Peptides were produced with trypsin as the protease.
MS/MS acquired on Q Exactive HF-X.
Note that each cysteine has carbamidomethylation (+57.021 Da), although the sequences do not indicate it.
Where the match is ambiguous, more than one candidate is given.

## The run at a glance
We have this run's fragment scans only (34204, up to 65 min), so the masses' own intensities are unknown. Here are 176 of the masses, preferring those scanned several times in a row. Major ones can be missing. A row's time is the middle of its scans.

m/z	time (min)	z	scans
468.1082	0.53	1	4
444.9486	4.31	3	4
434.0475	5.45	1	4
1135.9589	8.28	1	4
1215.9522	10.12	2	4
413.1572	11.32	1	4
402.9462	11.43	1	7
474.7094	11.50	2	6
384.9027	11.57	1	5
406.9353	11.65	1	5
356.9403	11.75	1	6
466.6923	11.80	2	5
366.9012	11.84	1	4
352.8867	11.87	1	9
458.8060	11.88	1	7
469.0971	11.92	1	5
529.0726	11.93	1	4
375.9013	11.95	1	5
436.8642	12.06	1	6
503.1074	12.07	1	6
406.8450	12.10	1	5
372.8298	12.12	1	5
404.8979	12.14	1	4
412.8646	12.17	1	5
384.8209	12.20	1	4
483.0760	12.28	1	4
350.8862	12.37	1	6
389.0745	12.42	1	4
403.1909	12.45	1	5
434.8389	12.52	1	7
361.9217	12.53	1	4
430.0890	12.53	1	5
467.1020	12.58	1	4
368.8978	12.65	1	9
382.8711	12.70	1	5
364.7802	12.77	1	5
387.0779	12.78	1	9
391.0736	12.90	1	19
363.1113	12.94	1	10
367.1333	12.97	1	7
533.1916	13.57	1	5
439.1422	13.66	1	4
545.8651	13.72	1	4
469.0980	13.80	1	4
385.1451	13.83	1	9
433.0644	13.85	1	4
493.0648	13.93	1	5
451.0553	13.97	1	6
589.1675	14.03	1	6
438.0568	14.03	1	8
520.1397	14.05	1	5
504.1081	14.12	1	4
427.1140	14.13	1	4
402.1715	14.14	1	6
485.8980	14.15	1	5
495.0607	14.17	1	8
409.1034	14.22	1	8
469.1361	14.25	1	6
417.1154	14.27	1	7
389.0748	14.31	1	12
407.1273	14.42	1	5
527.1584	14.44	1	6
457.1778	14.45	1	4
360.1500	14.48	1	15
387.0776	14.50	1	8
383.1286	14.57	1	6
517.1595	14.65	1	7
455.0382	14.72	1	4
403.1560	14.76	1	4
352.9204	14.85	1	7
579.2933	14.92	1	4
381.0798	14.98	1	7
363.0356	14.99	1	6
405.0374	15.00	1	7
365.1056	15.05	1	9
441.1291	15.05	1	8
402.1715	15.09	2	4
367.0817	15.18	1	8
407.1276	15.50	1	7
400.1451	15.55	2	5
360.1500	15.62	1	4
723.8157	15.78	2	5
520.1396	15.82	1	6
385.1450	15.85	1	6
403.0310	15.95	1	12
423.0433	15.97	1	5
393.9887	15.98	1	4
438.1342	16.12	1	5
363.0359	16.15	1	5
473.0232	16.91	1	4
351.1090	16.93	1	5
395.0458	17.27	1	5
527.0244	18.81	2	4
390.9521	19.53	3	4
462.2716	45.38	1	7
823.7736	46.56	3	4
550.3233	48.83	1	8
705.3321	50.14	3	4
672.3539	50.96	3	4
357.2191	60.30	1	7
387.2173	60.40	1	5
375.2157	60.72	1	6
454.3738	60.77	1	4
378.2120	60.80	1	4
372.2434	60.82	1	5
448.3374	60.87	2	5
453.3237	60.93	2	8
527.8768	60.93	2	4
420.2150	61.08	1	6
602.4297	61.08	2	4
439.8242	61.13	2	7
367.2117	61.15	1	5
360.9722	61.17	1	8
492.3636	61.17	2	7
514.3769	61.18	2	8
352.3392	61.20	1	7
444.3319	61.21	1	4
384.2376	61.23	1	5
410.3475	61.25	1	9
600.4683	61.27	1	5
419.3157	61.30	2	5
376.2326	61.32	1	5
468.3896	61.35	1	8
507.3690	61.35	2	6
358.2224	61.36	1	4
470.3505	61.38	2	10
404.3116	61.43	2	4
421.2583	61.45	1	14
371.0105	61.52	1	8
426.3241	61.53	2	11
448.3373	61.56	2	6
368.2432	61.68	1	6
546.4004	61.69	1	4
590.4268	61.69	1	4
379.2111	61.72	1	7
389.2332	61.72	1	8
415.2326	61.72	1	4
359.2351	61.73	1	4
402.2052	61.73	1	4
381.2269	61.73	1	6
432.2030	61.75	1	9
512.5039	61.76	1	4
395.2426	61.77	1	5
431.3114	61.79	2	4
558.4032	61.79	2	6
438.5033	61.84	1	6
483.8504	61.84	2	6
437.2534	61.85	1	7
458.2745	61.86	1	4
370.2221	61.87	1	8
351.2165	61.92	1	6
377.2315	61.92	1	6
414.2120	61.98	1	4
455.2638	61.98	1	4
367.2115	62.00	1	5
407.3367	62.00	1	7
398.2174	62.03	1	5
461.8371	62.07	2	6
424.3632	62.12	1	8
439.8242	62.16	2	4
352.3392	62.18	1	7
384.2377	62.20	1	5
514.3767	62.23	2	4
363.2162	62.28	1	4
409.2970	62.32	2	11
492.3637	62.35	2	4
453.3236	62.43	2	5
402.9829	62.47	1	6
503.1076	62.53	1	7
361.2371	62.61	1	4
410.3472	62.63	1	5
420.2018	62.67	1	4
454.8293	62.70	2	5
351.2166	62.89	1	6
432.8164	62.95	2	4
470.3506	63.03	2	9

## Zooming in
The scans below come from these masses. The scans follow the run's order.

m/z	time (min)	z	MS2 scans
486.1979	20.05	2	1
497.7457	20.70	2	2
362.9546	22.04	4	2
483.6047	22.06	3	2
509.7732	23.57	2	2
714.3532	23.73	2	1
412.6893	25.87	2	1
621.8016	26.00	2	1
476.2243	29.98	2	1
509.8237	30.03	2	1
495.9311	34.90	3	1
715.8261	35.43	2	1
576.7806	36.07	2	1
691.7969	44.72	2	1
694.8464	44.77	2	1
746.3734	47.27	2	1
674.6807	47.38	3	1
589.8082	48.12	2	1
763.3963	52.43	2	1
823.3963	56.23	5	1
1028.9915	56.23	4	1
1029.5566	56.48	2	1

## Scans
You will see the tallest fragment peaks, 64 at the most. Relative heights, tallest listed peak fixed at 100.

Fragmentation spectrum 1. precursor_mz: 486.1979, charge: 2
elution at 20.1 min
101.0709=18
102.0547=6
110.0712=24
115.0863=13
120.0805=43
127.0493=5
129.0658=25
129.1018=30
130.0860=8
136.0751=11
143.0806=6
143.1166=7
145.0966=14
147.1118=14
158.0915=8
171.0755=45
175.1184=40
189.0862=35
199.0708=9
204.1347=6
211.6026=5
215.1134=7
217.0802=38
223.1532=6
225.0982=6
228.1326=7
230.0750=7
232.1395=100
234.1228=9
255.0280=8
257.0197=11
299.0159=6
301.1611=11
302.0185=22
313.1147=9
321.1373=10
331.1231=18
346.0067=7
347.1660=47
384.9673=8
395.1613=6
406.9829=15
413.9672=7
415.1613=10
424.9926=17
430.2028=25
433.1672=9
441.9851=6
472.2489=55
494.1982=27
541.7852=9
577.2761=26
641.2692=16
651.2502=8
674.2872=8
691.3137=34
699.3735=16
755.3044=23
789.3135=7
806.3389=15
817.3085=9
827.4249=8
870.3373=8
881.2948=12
Proposed sequence: TDNFM(ox)N(deam)GR
Confidence in the match: confident, 99%
Matched peaks: y2 (232.14), y3 (347.17), immonium F (120.08), y1 (175.12), b2 (217.08), a2 (189.09), y6-CH4SO (691.31), y4 (494.20), y4-CH4SO (430.20), y6 (755.30), b3 (331.12), y5 (641.27), y7-CH4SO (806.34), y5++ (321.14), b3-H2O (313.11), b2-H2O (199.07), y7 (870.34), y1-NH3 (158.09), int. DN (230.08), y2-NH3 (215.11)

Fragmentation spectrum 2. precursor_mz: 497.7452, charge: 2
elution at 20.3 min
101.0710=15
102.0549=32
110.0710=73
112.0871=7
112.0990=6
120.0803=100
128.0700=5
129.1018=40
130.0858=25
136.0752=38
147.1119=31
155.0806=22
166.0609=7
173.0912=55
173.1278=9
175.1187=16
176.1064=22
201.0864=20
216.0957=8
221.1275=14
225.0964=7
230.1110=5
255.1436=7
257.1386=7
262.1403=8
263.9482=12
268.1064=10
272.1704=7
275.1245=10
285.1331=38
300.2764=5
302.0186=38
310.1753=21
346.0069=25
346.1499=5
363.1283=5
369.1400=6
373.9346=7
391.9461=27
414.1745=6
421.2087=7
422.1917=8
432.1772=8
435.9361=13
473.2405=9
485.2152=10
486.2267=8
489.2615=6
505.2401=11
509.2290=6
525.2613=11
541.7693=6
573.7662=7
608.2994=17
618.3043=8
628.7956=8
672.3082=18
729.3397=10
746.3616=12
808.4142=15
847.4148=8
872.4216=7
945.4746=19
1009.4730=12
Proposed sequence: FTQEQVDK
Confidence in the match: probable, 95%
Matched peaks: immonium F (120.08), y1-H2O (129.10), immonium E (102.05), y1 (147.11), y1-NH3 (130.09), immonium Q (101.07), a2 (221.13), y6 (746.36), y6-NH3 (729.34), y2 (262.14), y5 (618.30), y7 (847.41), y4 (489.26)

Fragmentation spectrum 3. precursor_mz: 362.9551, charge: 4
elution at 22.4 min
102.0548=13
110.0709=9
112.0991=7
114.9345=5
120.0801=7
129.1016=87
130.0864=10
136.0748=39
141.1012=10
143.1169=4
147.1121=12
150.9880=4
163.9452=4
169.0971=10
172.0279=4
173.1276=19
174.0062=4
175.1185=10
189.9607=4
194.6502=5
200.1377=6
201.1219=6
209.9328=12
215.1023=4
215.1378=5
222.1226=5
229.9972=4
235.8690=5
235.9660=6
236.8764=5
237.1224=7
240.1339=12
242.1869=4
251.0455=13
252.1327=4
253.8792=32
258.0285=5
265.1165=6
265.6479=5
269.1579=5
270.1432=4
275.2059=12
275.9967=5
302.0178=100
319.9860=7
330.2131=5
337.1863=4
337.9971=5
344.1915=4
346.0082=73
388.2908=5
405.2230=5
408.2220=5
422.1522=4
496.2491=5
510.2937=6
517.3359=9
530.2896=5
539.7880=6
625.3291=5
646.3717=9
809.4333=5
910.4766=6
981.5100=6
Proposed sequence: LEKPATYEEIKK
Confidence in the match: confident, 99%
Matched peaks: y1-H2O (129.10), immonium Y (136.07), immonium E (102.05), y2 (275.21), y1 (147.11), y1-NH3 (130.09), y5 (646.37), y4 (517.34), y7 (910.48), y9++ (539.79), y8 (981.51), y6 (809.43), y6++ (405.22), a2 (215.14), y3++ (194.65), y3 (388.29)

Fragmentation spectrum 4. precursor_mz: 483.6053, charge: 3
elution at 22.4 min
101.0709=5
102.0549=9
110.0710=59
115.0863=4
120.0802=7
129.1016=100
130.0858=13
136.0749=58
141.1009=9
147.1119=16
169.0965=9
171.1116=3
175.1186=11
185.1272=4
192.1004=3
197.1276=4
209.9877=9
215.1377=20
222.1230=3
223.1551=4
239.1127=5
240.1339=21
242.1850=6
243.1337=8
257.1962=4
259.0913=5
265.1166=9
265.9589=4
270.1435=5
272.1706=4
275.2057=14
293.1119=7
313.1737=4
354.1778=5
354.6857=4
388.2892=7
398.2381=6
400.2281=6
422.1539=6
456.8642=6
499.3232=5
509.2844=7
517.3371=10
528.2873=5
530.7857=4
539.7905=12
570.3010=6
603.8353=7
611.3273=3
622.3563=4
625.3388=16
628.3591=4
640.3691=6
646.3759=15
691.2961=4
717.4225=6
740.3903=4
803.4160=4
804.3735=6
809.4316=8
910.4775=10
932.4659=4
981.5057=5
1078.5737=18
Same neutral mass as scan 3, at another charge and at about the same time. Recurring here: that scan's y2, y3, y4, y5, y6, y7, y8 and y9++.
Proposed sequence: LEKPATYEEIKK
Confidence in the match: confident, 99%
Matched peaks: y1-H2O (129.10), immonium Y (136.07), a2 (215.14), y9 (1078.57), y1 (147.11), y5 (646.38), y2 (275.21), y1-NH3 (130.09), y9++ (539.79), y7 (910.48), y4 (517.34), immonium E (102.05), b2 (243.13), y6 (809.43), y10++ (603.84), y3 (388.29), int. YEE (422.15), b6 (640.37), int. KPAT (398.24), y8 (981.51), y4-H2O (499.32), int. PAT (270.14), y9-H2O++ (530.79), y2-H2O (257.20), b6-H2O (622.36), y5-H2O (628.36), b7 (803.42), b8 (932.47)
Probably mixed in: HTLAFHNPQGAPR/3 at m/z 482.58, with y1 (175.12), b2 (239.11), y2 (272.17), y4 (400.23), y5 (528.29), b5 (570.30), y6 (625.34)

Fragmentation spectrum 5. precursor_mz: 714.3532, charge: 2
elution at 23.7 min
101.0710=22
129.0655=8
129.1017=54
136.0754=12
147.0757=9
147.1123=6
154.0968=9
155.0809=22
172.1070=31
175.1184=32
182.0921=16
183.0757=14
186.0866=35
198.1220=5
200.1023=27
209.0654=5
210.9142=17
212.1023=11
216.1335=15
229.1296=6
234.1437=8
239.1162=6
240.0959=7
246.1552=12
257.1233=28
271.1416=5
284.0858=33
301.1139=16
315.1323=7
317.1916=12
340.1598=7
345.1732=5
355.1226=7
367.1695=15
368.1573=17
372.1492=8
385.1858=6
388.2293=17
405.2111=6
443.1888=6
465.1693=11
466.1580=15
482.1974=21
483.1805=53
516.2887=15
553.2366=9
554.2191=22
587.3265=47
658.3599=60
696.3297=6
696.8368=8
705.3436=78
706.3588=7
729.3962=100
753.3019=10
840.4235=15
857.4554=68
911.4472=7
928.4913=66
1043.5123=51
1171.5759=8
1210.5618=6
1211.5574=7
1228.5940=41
Proposed sequence: no peptide assigned

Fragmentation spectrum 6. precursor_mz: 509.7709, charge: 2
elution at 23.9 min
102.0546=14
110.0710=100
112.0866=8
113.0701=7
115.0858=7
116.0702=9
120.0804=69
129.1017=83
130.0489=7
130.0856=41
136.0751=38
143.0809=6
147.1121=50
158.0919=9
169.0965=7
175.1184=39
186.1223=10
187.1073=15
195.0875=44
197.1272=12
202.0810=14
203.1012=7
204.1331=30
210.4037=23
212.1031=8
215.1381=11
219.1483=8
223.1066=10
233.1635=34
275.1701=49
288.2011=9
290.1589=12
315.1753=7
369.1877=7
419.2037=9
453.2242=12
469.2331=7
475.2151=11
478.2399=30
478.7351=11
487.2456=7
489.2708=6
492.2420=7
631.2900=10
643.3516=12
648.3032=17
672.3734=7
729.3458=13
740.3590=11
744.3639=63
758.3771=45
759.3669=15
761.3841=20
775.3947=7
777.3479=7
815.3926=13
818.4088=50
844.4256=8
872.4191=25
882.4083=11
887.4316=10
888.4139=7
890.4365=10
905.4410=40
Proposed sequence: LFDRPDAGK
Confidence in the match: confident, 99%
Matched peaks: y1-H2O (129.10), immonium F (120.08), b6 (744.36), y1 (147.11), y3 (275.17), y7 (758.38), y1-NH3 (130.09), y8 (905.44), a2 (233.16), y2 (204.13), b8 (872.42), y2-NH3 (187.11), b7 (815.39), y8++ (453.22), y6 (643.35), y7-H2O (740.36), y2-H2O (186.12), y8-H2O (887.43), int. FDR (419.20), immonium R-NH3 (112.09), a8 (844.43), y5 (487.25), y5-H2O (469.23), y8-NH3 (888.41), b5++ (315.18), int. DRP (369.19)

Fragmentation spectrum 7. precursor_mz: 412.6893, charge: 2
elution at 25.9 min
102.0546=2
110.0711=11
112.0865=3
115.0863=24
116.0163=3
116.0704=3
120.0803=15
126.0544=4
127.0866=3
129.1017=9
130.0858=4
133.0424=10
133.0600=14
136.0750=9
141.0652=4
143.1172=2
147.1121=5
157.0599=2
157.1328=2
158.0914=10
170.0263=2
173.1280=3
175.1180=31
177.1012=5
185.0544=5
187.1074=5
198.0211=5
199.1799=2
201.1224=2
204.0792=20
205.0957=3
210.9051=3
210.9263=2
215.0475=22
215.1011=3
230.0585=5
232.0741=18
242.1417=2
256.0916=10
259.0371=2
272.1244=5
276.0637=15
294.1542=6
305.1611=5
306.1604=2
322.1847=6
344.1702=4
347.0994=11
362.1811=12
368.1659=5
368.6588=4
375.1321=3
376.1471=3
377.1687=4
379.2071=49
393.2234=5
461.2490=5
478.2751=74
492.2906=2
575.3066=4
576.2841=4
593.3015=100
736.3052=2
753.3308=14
Proposed sequence: ACDVGFR
Confidence in the match: confident, 99%
Matched peaks: y5 (593.30), y4 (478.28), y3 (379.21), y1 (175.12), a2 (204.08), b2 (232.07), int. CD (276.06), immonium F (120.08), y6 (753.33), y3-NH3 (362.18), b3 (347.10), y1-NH3 (158.09), immonium C(cam) (133.04), y2 (322.18), int. GF-CO (177.10), y2-NH3 (305.16), int. DV-CO (187.11), y6-H2O++ (368.17), y4-NH3 (461.25), int. DVG (272.12), y6++ (377.17), y6-NH3++ (368.66), int. GF (205.10), immonium R-NH3 (112.09), int. DV (215.10), int. CDV (375.13), y6-NH3 (736.31)

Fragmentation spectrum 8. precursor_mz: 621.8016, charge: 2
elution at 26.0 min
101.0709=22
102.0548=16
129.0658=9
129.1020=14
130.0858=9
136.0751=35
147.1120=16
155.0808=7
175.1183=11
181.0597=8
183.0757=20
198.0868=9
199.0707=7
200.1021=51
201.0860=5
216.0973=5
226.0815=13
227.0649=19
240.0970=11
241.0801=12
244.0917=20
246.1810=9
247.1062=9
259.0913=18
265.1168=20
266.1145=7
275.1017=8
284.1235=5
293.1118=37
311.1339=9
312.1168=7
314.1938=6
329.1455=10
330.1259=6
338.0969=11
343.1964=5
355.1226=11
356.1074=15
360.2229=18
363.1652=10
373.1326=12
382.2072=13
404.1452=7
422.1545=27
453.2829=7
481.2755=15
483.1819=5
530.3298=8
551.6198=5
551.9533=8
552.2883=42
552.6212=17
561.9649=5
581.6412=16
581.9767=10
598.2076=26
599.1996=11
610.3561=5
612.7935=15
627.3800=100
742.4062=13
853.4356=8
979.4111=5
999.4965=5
Proposed sequence: QDEQDPGLNVK
Confidence in the match: confident, 99%
Matched peaks: y6 (627.38), b5-H2O (598.21), a1 (101.07), b2 (244.09), b2-NH3 (227.06), y3 (360.22), immonium E (102.05), y1 (147.11), precursor-H2O++ (612.79), int. PGLNV (481.28), b3-NH3 (356.11), y1-H2O (129.10), y7 (742.41), int. PGLN (382.21), b2-H2O (226.08), b3 (373.13), b3-H2O (355.12), y1-NH3 (130.09), y2 (246.18), y5 (530.33), y8-NH3 (853.44), int. PG (155.08), y6++ (314.19), y6-NH3 (610.36), y3-NH3 (343.20), b4-H2O (483.18), b9-H2O (979.41), a2 (216.10)

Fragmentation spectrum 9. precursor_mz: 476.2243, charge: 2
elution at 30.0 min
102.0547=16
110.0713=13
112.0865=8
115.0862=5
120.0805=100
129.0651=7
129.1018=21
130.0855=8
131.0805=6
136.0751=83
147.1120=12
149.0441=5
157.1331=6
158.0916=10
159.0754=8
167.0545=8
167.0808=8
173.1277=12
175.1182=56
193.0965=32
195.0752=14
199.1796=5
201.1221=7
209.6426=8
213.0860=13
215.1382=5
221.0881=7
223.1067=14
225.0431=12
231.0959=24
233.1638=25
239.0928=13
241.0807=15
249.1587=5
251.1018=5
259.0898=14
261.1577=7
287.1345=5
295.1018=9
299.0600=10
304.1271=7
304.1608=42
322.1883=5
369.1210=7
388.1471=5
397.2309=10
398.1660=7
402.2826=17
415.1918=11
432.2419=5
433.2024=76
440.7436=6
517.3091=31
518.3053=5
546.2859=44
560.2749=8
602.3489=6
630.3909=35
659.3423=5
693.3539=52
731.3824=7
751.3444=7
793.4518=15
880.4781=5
Proposed sequence: EEFIEER
Confidence in the match: confident, 98%
Matched peaks: immonium F (120.08), y3 (433.20), y1 (175.12), y5 (693.35), y4 (546.29), y2 (304.16), int. FI-CO (233.16), a2 (231.10), a1 (102.05), b2-H2O (241.08), b2 (259.09), y3-H2O (415.19), y1-NH3 (158.09), immonium R-NH3 (112.09), int. FI (261.16), b3-H2O (388.15), y2-NH3 (287.13)

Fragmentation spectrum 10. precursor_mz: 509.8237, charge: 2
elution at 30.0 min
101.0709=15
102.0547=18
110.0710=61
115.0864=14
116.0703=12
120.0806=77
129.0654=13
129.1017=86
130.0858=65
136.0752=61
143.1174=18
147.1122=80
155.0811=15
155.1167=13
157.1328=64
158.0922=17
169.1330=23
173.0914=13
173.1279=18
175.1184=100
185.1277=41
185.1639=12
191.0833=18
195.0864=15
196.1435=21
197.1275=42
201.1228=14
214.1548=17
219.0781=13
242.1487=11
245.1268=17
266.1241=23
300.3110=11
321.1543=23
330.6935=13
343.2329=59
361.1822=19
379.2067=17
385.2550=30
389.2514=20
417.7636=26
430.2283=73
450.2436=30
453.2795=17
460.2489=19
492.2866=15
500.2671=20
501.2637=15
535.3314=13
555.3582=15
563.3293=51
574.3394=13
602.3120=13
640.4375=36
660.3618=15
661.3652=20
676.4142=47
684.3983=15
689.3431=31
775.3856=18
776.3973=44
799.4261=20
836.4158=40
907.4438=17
Proposed sequence: LAGHALLPVK
Confidence in the match: confident, 99%
Matched peaks: y1-H2O (129.10), y1 (147.11), y1-NH3 (130.09), a2 (157.13), immonium H (110.07), y3 (343.23), b6 (563.33), b7 (676.41), b2 (185.13), y6 (640.44), b5 (450.24), y8++ (417.76), int. AGH (266.12), y7++ (389.25), a3 (214.15), b4 (379.21), y9++ (453.28), a6 (535.33), b3 (242.15)

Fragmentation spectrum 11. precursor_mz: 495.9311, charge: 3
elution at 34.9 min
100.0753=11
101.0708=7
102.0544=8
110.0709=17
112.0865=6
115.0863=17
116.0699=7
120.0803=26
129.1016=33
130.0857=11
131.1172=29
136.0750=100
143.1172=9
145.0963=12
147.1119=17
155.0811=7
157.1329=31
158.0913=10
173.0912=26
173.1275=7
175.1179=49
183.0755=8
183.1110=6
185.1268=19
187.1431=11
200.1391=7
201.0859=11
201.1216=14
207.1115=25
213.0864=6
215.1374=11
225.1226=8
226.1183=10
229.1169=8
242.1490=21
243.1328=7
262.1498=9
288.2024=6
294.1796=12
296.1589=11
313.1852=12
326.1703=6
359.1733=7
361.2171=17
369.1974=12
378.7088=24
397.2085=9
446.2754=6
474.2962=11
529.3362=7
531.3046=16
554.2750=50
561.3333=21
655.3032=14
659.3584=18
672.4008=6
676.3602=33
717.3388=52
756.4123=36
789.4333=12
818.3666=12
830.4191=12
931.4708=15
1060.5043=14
Proposed sequence: LQAIETLYGQGHR
Confidence in the match: confident, 99%
Matched peaks: immonium Y (136.08), y6 (717.34), y5 (554.28), y1 (175.12), b2 (242.15), immonium H (110.07), y8 (931.47), y9 (1060.50), b3 (313.19), y3 (369.20), y7 (830.42), b3-NH3 (296.16), y1-NH3 (158.09), immonium E (102.05), b2-NH3 (225.12), immonium Q (101.07), y6++ (359.17), immonium R-NH3 (112.09)

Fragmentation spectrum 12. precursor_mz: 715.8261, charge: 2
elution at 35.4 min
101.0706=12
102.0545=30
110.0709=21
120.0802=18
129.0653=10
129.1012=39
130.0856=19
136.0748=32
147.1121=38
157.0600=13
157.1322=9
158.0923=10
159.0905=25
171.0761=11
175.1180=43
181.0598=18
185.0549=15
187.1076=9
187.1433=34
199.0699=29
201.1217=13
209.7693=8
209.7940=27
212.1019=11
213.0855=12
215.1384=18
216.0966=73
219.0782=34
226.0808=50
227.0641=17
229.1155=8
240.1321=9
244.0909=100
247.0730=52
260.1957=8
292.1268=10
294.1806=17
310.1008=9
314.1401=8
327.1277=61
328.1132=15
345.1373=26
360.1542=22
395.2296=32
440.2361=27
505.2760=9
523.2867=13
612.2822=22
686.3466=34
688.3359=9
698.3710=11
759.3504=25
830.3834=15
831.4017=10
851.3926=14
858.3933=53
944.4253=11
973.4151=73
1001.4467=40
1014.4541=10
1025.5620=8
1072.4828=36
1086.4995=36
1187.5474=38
Proposed sequence: NETLDGDYQTFK
Confidence in the match: confident, 99%
Matched peaks: b2 (244.09), y8 (973.42), a2 (216.10), b3-H2O (327.13), y7 (858.39), b2-H2O (226.08), y1-H2O (129.10), y10 (1187.55), y1 (147.11), y9 (1086.50), y5 (686.35), int. TL-CO (187.14), immonium Y (136.07), y3 (395.23), immonium E (102.05), b3 (345.14), y1-NH3 (130.09), immonium F (120.08), int. TL (215.14), b2-NH3 (227.06), y2 (294.18), b3-NH3 (328.11), int. LD-CO (201.12), y4 (523.29), immonium Q (101.07), int. YQ (292.13), y4-H2O (505.28), int. LD (229.12)

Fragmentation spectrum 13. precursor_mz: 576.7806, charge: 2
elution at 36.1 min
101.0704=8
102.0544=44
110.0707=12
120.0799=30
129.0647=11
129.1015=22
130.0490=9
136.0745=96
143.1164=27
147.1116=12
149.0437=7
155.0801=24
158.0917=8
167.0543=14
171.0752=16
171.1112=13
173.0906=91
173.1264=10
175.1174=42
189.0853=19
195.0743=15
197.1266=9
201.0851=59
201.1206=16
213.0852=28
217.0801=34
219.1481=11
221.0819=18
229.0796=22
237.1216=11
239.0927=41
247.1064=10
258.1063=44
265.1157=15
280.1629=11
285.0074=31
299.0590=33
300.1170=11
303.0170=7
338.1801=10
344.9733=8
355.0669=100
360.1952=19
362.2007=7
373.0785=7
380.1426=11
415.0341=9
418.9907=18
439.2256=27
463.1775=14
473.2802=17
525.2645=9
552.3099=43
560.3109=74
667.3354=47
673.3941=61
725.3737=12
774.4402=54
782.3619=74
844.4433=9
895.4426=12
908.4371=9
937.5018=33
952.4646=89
Proposed sequence: AEGLDDITYR
Confidence in the match: confident, 99%
Matched peaks: immonium Y (136.07), a2 (173.09), y8 (952.46), y6 (782.36), b2 (201.09), y5 (667.34), b3 (258.11), immonium E (102.05), y4 (552.31), y1 (175.12), y3 (439.23), y7 (895.44), y2 (338.18), y1-NH3 (158.09)

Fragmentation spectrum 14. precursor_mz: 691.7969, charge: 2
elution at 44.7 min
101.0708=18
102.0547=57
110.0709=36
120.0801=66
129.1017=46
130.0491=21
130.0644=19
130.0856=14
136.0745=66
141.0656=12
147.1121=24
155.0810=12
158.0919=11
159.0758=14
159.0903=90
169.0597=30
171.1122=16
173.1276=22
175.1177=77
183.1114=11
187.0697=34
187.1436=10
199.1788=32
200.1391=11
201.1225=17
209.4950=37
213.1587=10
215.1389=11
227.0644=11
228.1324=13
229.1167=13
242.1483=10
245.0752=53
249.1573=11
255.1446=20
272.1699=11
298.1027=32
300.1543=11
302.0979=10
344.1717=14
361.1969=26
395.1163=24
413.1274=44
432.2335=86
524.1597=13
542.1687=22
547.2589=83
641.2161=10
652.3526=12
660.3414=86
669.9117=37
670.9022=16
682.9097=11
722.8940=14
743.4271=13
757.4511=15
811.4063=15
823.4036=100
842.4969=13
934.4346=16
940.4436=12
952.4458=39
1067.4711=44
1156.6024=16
Proposed sequence: EGEDEYLDAWR
Confidence in the match: confident, 99%
Matched peaks: y6 (823.40), immonium W (159.09), y5 (660.34), y3 (432.23), y4 (547.26), y1 (175.12), immonium Y (136.07), a1 (102.05), int. ED (245.08), y8 (1067.47), b4-H2O (413.13), y7 (952.45), b2 (187.07), b3-H2O (298.10), b2-H2O (169.06), y2 (361.20), b5-H2O (542.17), int. LD-CO (201.12), y7-H2O (934.43), a2 (159.08), y2-NH3 (344.17), int. LD (229.12), int. ED-H2O (227.06), int. LDA (300.15), y1-NH3 (158.09), int. GED (302.10)

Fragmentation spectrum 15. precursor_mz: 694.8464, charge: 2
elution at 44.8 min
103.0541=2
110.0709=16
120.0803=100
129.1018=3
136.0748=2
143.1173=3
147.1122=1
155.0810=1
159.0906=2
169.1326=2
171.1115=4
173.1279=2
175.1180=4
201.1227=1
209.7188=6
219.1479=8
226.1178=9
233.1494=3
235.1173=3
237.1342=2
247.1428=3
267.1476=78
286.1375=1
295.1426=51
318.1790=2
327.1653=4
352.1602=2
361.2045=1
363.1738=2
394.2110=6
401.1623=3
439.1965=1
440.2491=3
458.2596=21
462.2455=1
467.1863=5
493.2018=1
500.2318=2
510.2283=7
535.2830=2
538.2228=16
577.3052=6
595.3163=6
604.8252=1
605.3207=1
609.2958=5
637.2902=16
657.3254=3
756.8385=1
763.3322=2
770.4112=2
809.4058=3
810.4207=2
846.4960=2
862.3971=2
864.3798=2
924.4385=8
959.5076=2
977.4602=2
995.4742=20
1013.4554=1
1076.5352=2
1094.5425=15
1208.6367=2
Proposed sequence: FFVADDVHPQTL
Confidence in the match: confident, 99%
Matched peaks: immonium F (120.08), a2 (267.15), b2 (295.14), y4 (458.26), y9 (995.47), immonium H (110.07), y10 (1094.54), int. PQ (226.12), int. FV-CO (219.15), y8 (924.44), y5-H2O (577.31), y5 (595.32), b3 (394.21), int. DDVH (467.19), int. VA (171.11), int. PQT (327.17), int. FV (247.14), int. HP (235.12), int. VA-CO (143.12), y4-H2O (440.25), y7 (809.41), int. VADD (401.16), y2 (233.15), int. DVH (352.16), int. HPQ (363.17), y9-H2O (977.46), int. FVA (318.18), y10-H2O (1076.54), int. VH (237.13), y3 (361.20), int. VAD (286.14), int. VHPQ (462.25)

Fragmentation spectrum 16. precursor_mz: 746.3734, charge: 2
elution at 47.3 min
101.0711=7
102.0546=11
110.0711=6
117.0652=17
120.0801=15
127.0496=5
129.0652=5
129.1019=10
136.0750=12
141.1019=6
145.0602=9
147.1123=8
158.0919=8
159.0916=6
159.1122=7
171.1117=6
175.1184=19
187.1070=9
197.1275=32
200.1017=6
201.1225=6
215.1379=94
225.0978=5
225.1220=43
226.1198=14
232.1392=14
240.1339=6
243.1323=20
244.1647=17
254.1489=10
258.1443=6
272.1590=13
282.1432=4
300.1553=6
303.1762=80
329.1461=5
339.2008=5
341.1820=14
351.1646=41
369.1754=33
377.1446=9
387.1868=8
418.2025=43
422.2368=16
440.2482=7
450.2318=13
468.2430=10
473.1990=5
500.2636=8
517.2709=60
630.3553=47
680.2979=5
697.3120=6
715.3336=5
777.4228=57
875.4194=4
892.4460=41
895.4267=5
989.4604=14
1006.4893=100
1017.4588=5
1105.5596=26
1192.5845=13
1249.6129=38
Proposed sequence: ELGSVNDFIVDAGR
Confidence in the match: confident, 99%
Matched peaks: y9 (1006.49), a2 (215.14), y3 (303.18), y5 (517.27), y7 (777.42), y6 (630.36), y4 (418.20), b2-H2O (225.12), y8 (892.45), y12 (1249.61), b4-H2O (369.18), y10 (1105.56), b2 (243.13), y1 (175.12), int. GS-CO (117.07), immonium F (120.08), y9-NH3 (989.46), y2 (232.14), a3 (272.16), y11 (1192.58), a1 (102.05), b5-H2O (468.24), int. SV (187.11), int. NDF (377.14), int. GS (145.06), b4 (387.19), y1-NH3 (158.09), int. SV-CO (159.11), int. AG-CO (101.07), b7-H2O (697.31), b3 (300.16), int. LGS-H2O (240.13), int. LG (171.11), int. LGS (258.14), int. AG (129.07), int. GS-H2O (127.05), int. VND (329.15), b3-H2O (282.14), y8-NH3 (875.42)

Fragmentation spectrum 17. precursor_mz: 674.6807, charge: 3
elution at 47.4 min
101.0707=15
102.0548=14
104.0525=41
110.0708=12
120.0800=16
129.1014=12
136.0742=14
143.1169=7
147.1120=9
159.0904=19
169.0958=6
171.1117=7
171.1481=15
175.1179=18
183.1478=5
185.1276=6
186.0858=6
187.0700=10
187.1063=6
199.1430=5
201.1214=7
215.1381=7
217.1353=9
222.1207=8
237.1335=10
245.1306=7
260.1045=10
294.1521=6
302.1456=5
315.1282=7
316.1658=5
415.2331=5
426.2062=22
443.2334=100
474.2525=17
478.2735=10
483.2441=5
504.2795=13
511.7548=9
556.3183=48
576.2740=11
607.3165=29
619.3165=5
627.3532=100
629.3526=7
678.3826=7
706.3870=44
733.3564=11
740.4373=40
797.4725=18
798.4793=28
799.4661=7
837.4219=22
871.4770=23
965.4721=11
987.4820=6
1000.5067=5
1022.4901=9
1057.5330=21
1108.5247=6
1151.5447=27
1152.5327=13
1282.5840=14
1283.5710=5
Proposed sequence: VHGLAEVMQGEMIALPGNR
Confidence in the match: confident, 99%
Matched peaks: y4 (443.23), y6 (627.35), y5 (556.32), b7 (706.39), immonium M (104.05), y7 (740.44), b6 (607.32), b11 (1151.54), y8 (871.48), y4-NH3 (426.21), b8 (837.42), y10 (1057.53), y1 (175.12), immonium Q (101.07), immonium E (102.05), b12 (1282.58), immonium H (110.07), b9 (965.47), b11++ (576.27), int. MQ (260.10), int. GE (187.07), b5 (478.27), b2 (237.13), int. MI-CO (217.14), b10++ (511.75), y4++ (222.12), int. GL (171.11), int. QGE (315.13), int. GL-CO (143.12), int. MI (245.13), int. LA (185.13), int. QG (186.09), b3 (294.15), b9++ (483.24), int. MIA (316.17)

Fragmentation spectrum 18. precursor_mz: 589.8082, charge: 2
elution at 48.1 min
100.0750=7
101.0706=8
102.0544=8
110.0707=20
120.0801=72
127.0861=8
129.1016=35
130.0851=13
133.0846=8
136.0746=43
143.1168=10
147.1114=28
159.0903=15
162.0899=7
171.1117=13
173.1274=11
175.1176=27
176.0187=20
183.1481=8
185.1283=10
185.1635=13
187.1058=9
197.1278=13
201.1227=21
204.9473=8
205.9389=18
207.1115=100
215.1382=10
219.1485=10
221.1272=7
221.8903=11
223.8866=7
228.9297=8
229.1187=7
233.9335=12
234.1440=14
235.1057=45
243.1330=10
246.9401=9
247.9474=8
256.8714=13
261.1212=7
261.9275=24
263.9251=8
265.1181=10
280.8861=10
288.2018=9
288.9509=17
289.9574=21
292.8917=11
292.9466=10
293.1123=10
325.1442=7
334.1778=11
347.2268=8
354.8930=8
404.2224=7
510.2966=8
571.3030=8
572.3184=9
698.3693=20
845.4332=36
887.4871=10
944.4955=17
Proposed sequence: SFVFTSYLSK
Confidence in the match: confident, 99%
Matched peaks: a2 (207.11), immonium F (120.08), b2 (235.11), immonium Y (136.07), y7 (845.43), y1-H2O (129.10), y1 (147.11), int. LS (201.12), y6 (698.37), y8 (944.50), y2 (234.14), y1-NH3 (130.09), b3 (334.18), int. LS-CO (173.13), y4 (510.30), y3 (347.23)

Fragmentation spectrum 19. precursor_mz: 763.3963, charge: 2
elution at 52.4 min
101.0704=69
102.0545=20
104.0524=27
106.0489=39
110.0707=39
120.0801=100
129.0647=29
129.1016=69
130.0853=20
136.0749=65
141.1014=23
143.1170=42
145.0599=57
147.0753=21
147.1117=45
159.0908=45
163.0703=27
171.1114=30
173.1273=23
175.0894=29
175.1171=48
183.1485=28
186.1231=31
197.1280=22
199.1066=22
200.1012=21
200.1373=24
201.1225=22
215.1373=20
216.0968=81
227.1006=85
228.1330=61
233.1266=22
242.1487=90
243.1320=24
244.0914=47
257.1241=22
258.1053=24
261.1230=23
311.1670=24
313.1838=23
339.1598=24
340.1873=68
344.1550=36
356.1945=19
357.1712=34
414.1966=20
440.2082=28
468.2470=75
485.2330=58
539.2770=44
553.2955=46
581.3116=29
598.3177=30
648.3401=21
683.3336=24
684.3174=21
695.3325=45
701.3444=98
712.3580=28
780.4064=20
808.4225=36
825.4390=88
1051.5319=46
Proposed sequence: AGLNEINLPELQAGS
Confidence in the match: confident, 99%
Matched peaks: y7 (701.34), b3 (242.15), b8 (825.44), y3-H2O (216.10), a2 (101.07), int. LPE (340.19), b5 (485.23), y2-H2O (145.06), b10 (1051.53), b7-NH3 (695.33), int. PELQA (539.28), y1 (106.05), b8-NH3 (808.42), y4-H2O (344.16), b6 (598.32), b2 (129.06), b7 (712.36), y2 (163.07), b4-NH3 (339.16), y7-H2O (683.33), int. LQA (313.18), int. QAG (257.12), y7-NH3 (684.32), int. GLNE (414.20), immonium E (102.05), b4 (356.19)

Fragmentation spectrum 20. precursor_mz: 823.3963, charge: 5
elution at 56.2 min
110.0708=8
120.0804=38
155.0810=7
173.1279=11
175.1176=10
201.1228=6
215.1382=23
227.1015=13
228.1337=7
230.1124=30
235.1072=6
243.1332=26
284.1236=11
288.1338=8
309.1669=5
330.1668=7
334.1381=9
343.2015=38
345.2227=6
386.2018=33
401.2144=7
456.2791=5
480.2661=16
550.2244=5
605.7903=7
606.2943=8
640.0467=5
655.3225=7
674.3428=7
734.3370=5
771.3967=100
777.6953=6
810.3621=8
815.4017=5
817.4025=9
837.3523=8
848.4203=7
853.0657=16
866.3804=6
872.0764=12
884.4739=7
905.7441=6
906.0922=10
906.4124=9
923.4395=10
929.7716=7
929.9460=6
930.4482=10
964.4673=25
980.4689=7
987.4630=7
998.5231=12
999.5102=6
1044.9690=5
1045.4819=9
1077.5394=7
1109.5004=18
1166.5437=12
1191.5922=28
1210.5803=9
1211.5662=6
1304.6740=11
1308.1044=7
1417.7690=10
Proposed sequence: IETFFGELGFSVATGPEIEDDYHNFDALNIPGHHPAR
Confidence in the match: probable, 90%
Matched peaks: y7 (771.40), immonium F (120.08), y3 (343.20), y7++ (386.20), int. ATG (230.11), b2 (243.13), a2 (215.14), y19++ (1109.50), y22+++ (853.07), y4 (480.27), int. PE (227.10), y23+++ (872.08), y9 (998.52), int. GPE (284.12), y16++ 13C (930.45), y1 (175.12), b11-H2O (1210.58), int. FGE (334.14), immonium H (110.07), y15++ (848.42), int. GP (155.08), y8 (884.47), y6 (674.34), int. LN (228.13), y17++ (987.46), y24+++ (905.74), y20+++ (777.70), y16++ (929.95), int. FS (235.11), y18++ (1044.97), y5++ (309.17)

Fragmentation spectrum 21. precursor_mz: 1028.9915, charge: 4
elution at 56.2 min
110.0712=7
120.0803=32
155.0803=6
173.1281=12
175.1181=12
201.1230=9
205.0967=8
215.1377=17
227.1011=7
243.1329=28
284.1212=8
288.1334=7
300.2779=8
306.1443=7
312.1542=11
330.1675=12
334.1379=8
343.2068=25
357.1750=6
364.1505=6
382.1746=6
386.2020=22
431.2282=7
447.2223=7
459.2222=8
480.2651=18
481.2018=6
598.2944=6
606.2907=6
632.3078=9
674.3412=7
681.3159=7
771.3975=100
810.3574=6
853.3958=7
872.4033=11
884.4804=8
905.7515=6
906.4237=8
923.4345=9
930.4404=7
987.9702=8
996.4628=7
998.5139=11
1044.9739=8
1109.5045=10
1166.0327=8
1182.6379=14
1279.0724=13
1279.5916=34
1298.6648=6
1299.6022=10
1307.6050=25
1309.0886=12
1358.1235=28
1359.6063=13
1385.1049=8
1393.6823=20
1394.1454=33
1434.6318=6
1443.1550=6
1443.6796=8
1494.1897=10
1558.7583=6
The same neutral mass as scan 20, at another charge and at about the same time. Shared peaks include that scan's y6, y7, y7++, y8, y9, y18++, y19++ and y24+++.
Proposed sequence: IETFFGELGFSVATGPEIEDDYHNFDALNIPGHHPAR
Confidence in the match: probable, 90%
Matched peaks: y7 (771.40), immonium F (120.08), y24++ (1358.12), b2 (243.13), y23++ (1307.61), y3 (343.21), y7++ (386.20), y4 (480.27), a2 (215.14), y11 (1182.64), y22++ (1279.07), y1 (175.12), y9 (998.51), y19++ (1109.50), y8 (884.48), y25-NH3++ (1385.10), int. FGE (334.14), y18++ (1044.97), int. FG (205.10), int. GPE (284.12), y20++ (1166.03), immonium H (110.07), int. FGEL (447.22), y6 (674.34), int. PE (227.10), int. GP (155.08), int. FFGE (481.20), int. GELG (357.18), y24+++ (905.75), y26++ (1443.16), y14 (1558.76)

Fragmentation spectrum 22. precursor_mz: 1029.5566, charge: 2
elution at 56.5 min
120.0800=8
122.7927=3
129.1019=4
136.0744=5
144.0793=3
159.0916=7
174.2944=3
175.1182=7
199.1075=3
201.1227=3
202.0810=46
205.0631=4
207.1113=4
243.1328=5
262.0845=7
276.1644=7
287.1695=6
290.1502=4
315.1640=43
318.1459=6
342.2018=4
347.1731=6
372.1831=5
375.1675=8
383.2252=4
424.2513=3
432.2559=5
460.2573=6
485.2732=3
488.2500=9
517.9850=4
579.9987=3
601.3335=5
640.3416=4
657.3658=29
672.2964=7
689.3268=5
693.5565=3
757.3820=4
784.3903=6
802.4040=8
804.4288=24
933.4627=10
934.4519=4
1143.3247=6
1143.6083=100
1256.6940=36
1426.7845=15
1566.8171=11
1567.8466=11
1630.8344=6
Proposed sequence: SNLIGM(ox)GILPLEFPQGVTR
Confidence in the match: confident, 99%
Matched peaks: y10 (1143.61), b2 (202.08), b3 (315.16), y11 (1256.69), y6 (657.37), y7 (804.43), y13 (1426.78), y8 (933.46), immonium F (120.08), int. IGM(ox)G (375.17), b8 (802.40), y2 (276.16), y1 (175.12), b7-NH3 (672.30), int. GM(ox)G (262.08), y15 (1630.83), int. IGM(ox) (318.15), b8-H2O (784.39), a3 (287.17), b7 (689.33), int. LE (243.13), y4 (432.26), int. GM(ox) (205.06), y6-NH3 (640.34), b5 (485.27), int. VT (201.12)

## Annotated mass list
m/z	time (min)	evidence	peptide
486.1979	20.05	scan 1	TDNFM(ox)N(deam)GR
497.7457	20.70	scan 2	FTQEQVDK
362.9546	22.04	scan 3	LEKPATYEEIKK
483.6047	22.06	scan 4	LEKPATYEEIKK
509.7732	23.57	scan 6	LFDRPDAGK
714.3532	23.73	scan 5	unlabelled
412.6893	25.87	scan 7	ACDVGFR
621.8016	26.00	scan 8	QDEQDPGLNVK
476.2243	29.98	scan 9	EEFIEER
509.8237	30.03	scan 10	LAGHALLPVK
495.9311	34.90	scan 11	LQAIETLYGQGHR
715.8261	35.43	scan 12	NETLDGDYQTFK
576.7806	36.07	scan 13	AEGLDDITYR
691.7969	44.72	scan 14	EGEDEYLDAWR
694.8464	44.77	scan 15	FFVADDVHPQTL
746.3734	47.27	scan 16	ELGSVNDFIVDAGR
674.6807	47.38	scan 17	VHGLAEVMQGEMIALPGNR
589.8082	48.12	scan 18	SFVFTSYLSK
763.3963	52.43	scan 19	AGLNEINLPELQAGS
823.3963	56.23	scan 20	IETFFGELGFSVATGPEIEDDYHNFDALNIPGHHPAR
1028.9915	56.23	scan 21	IETFFGELGFSVATGPEIEDDYHNFDALNIPGHHPAR
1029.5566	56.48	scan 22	SNLIGM(ox)GILPLEFPQGVTR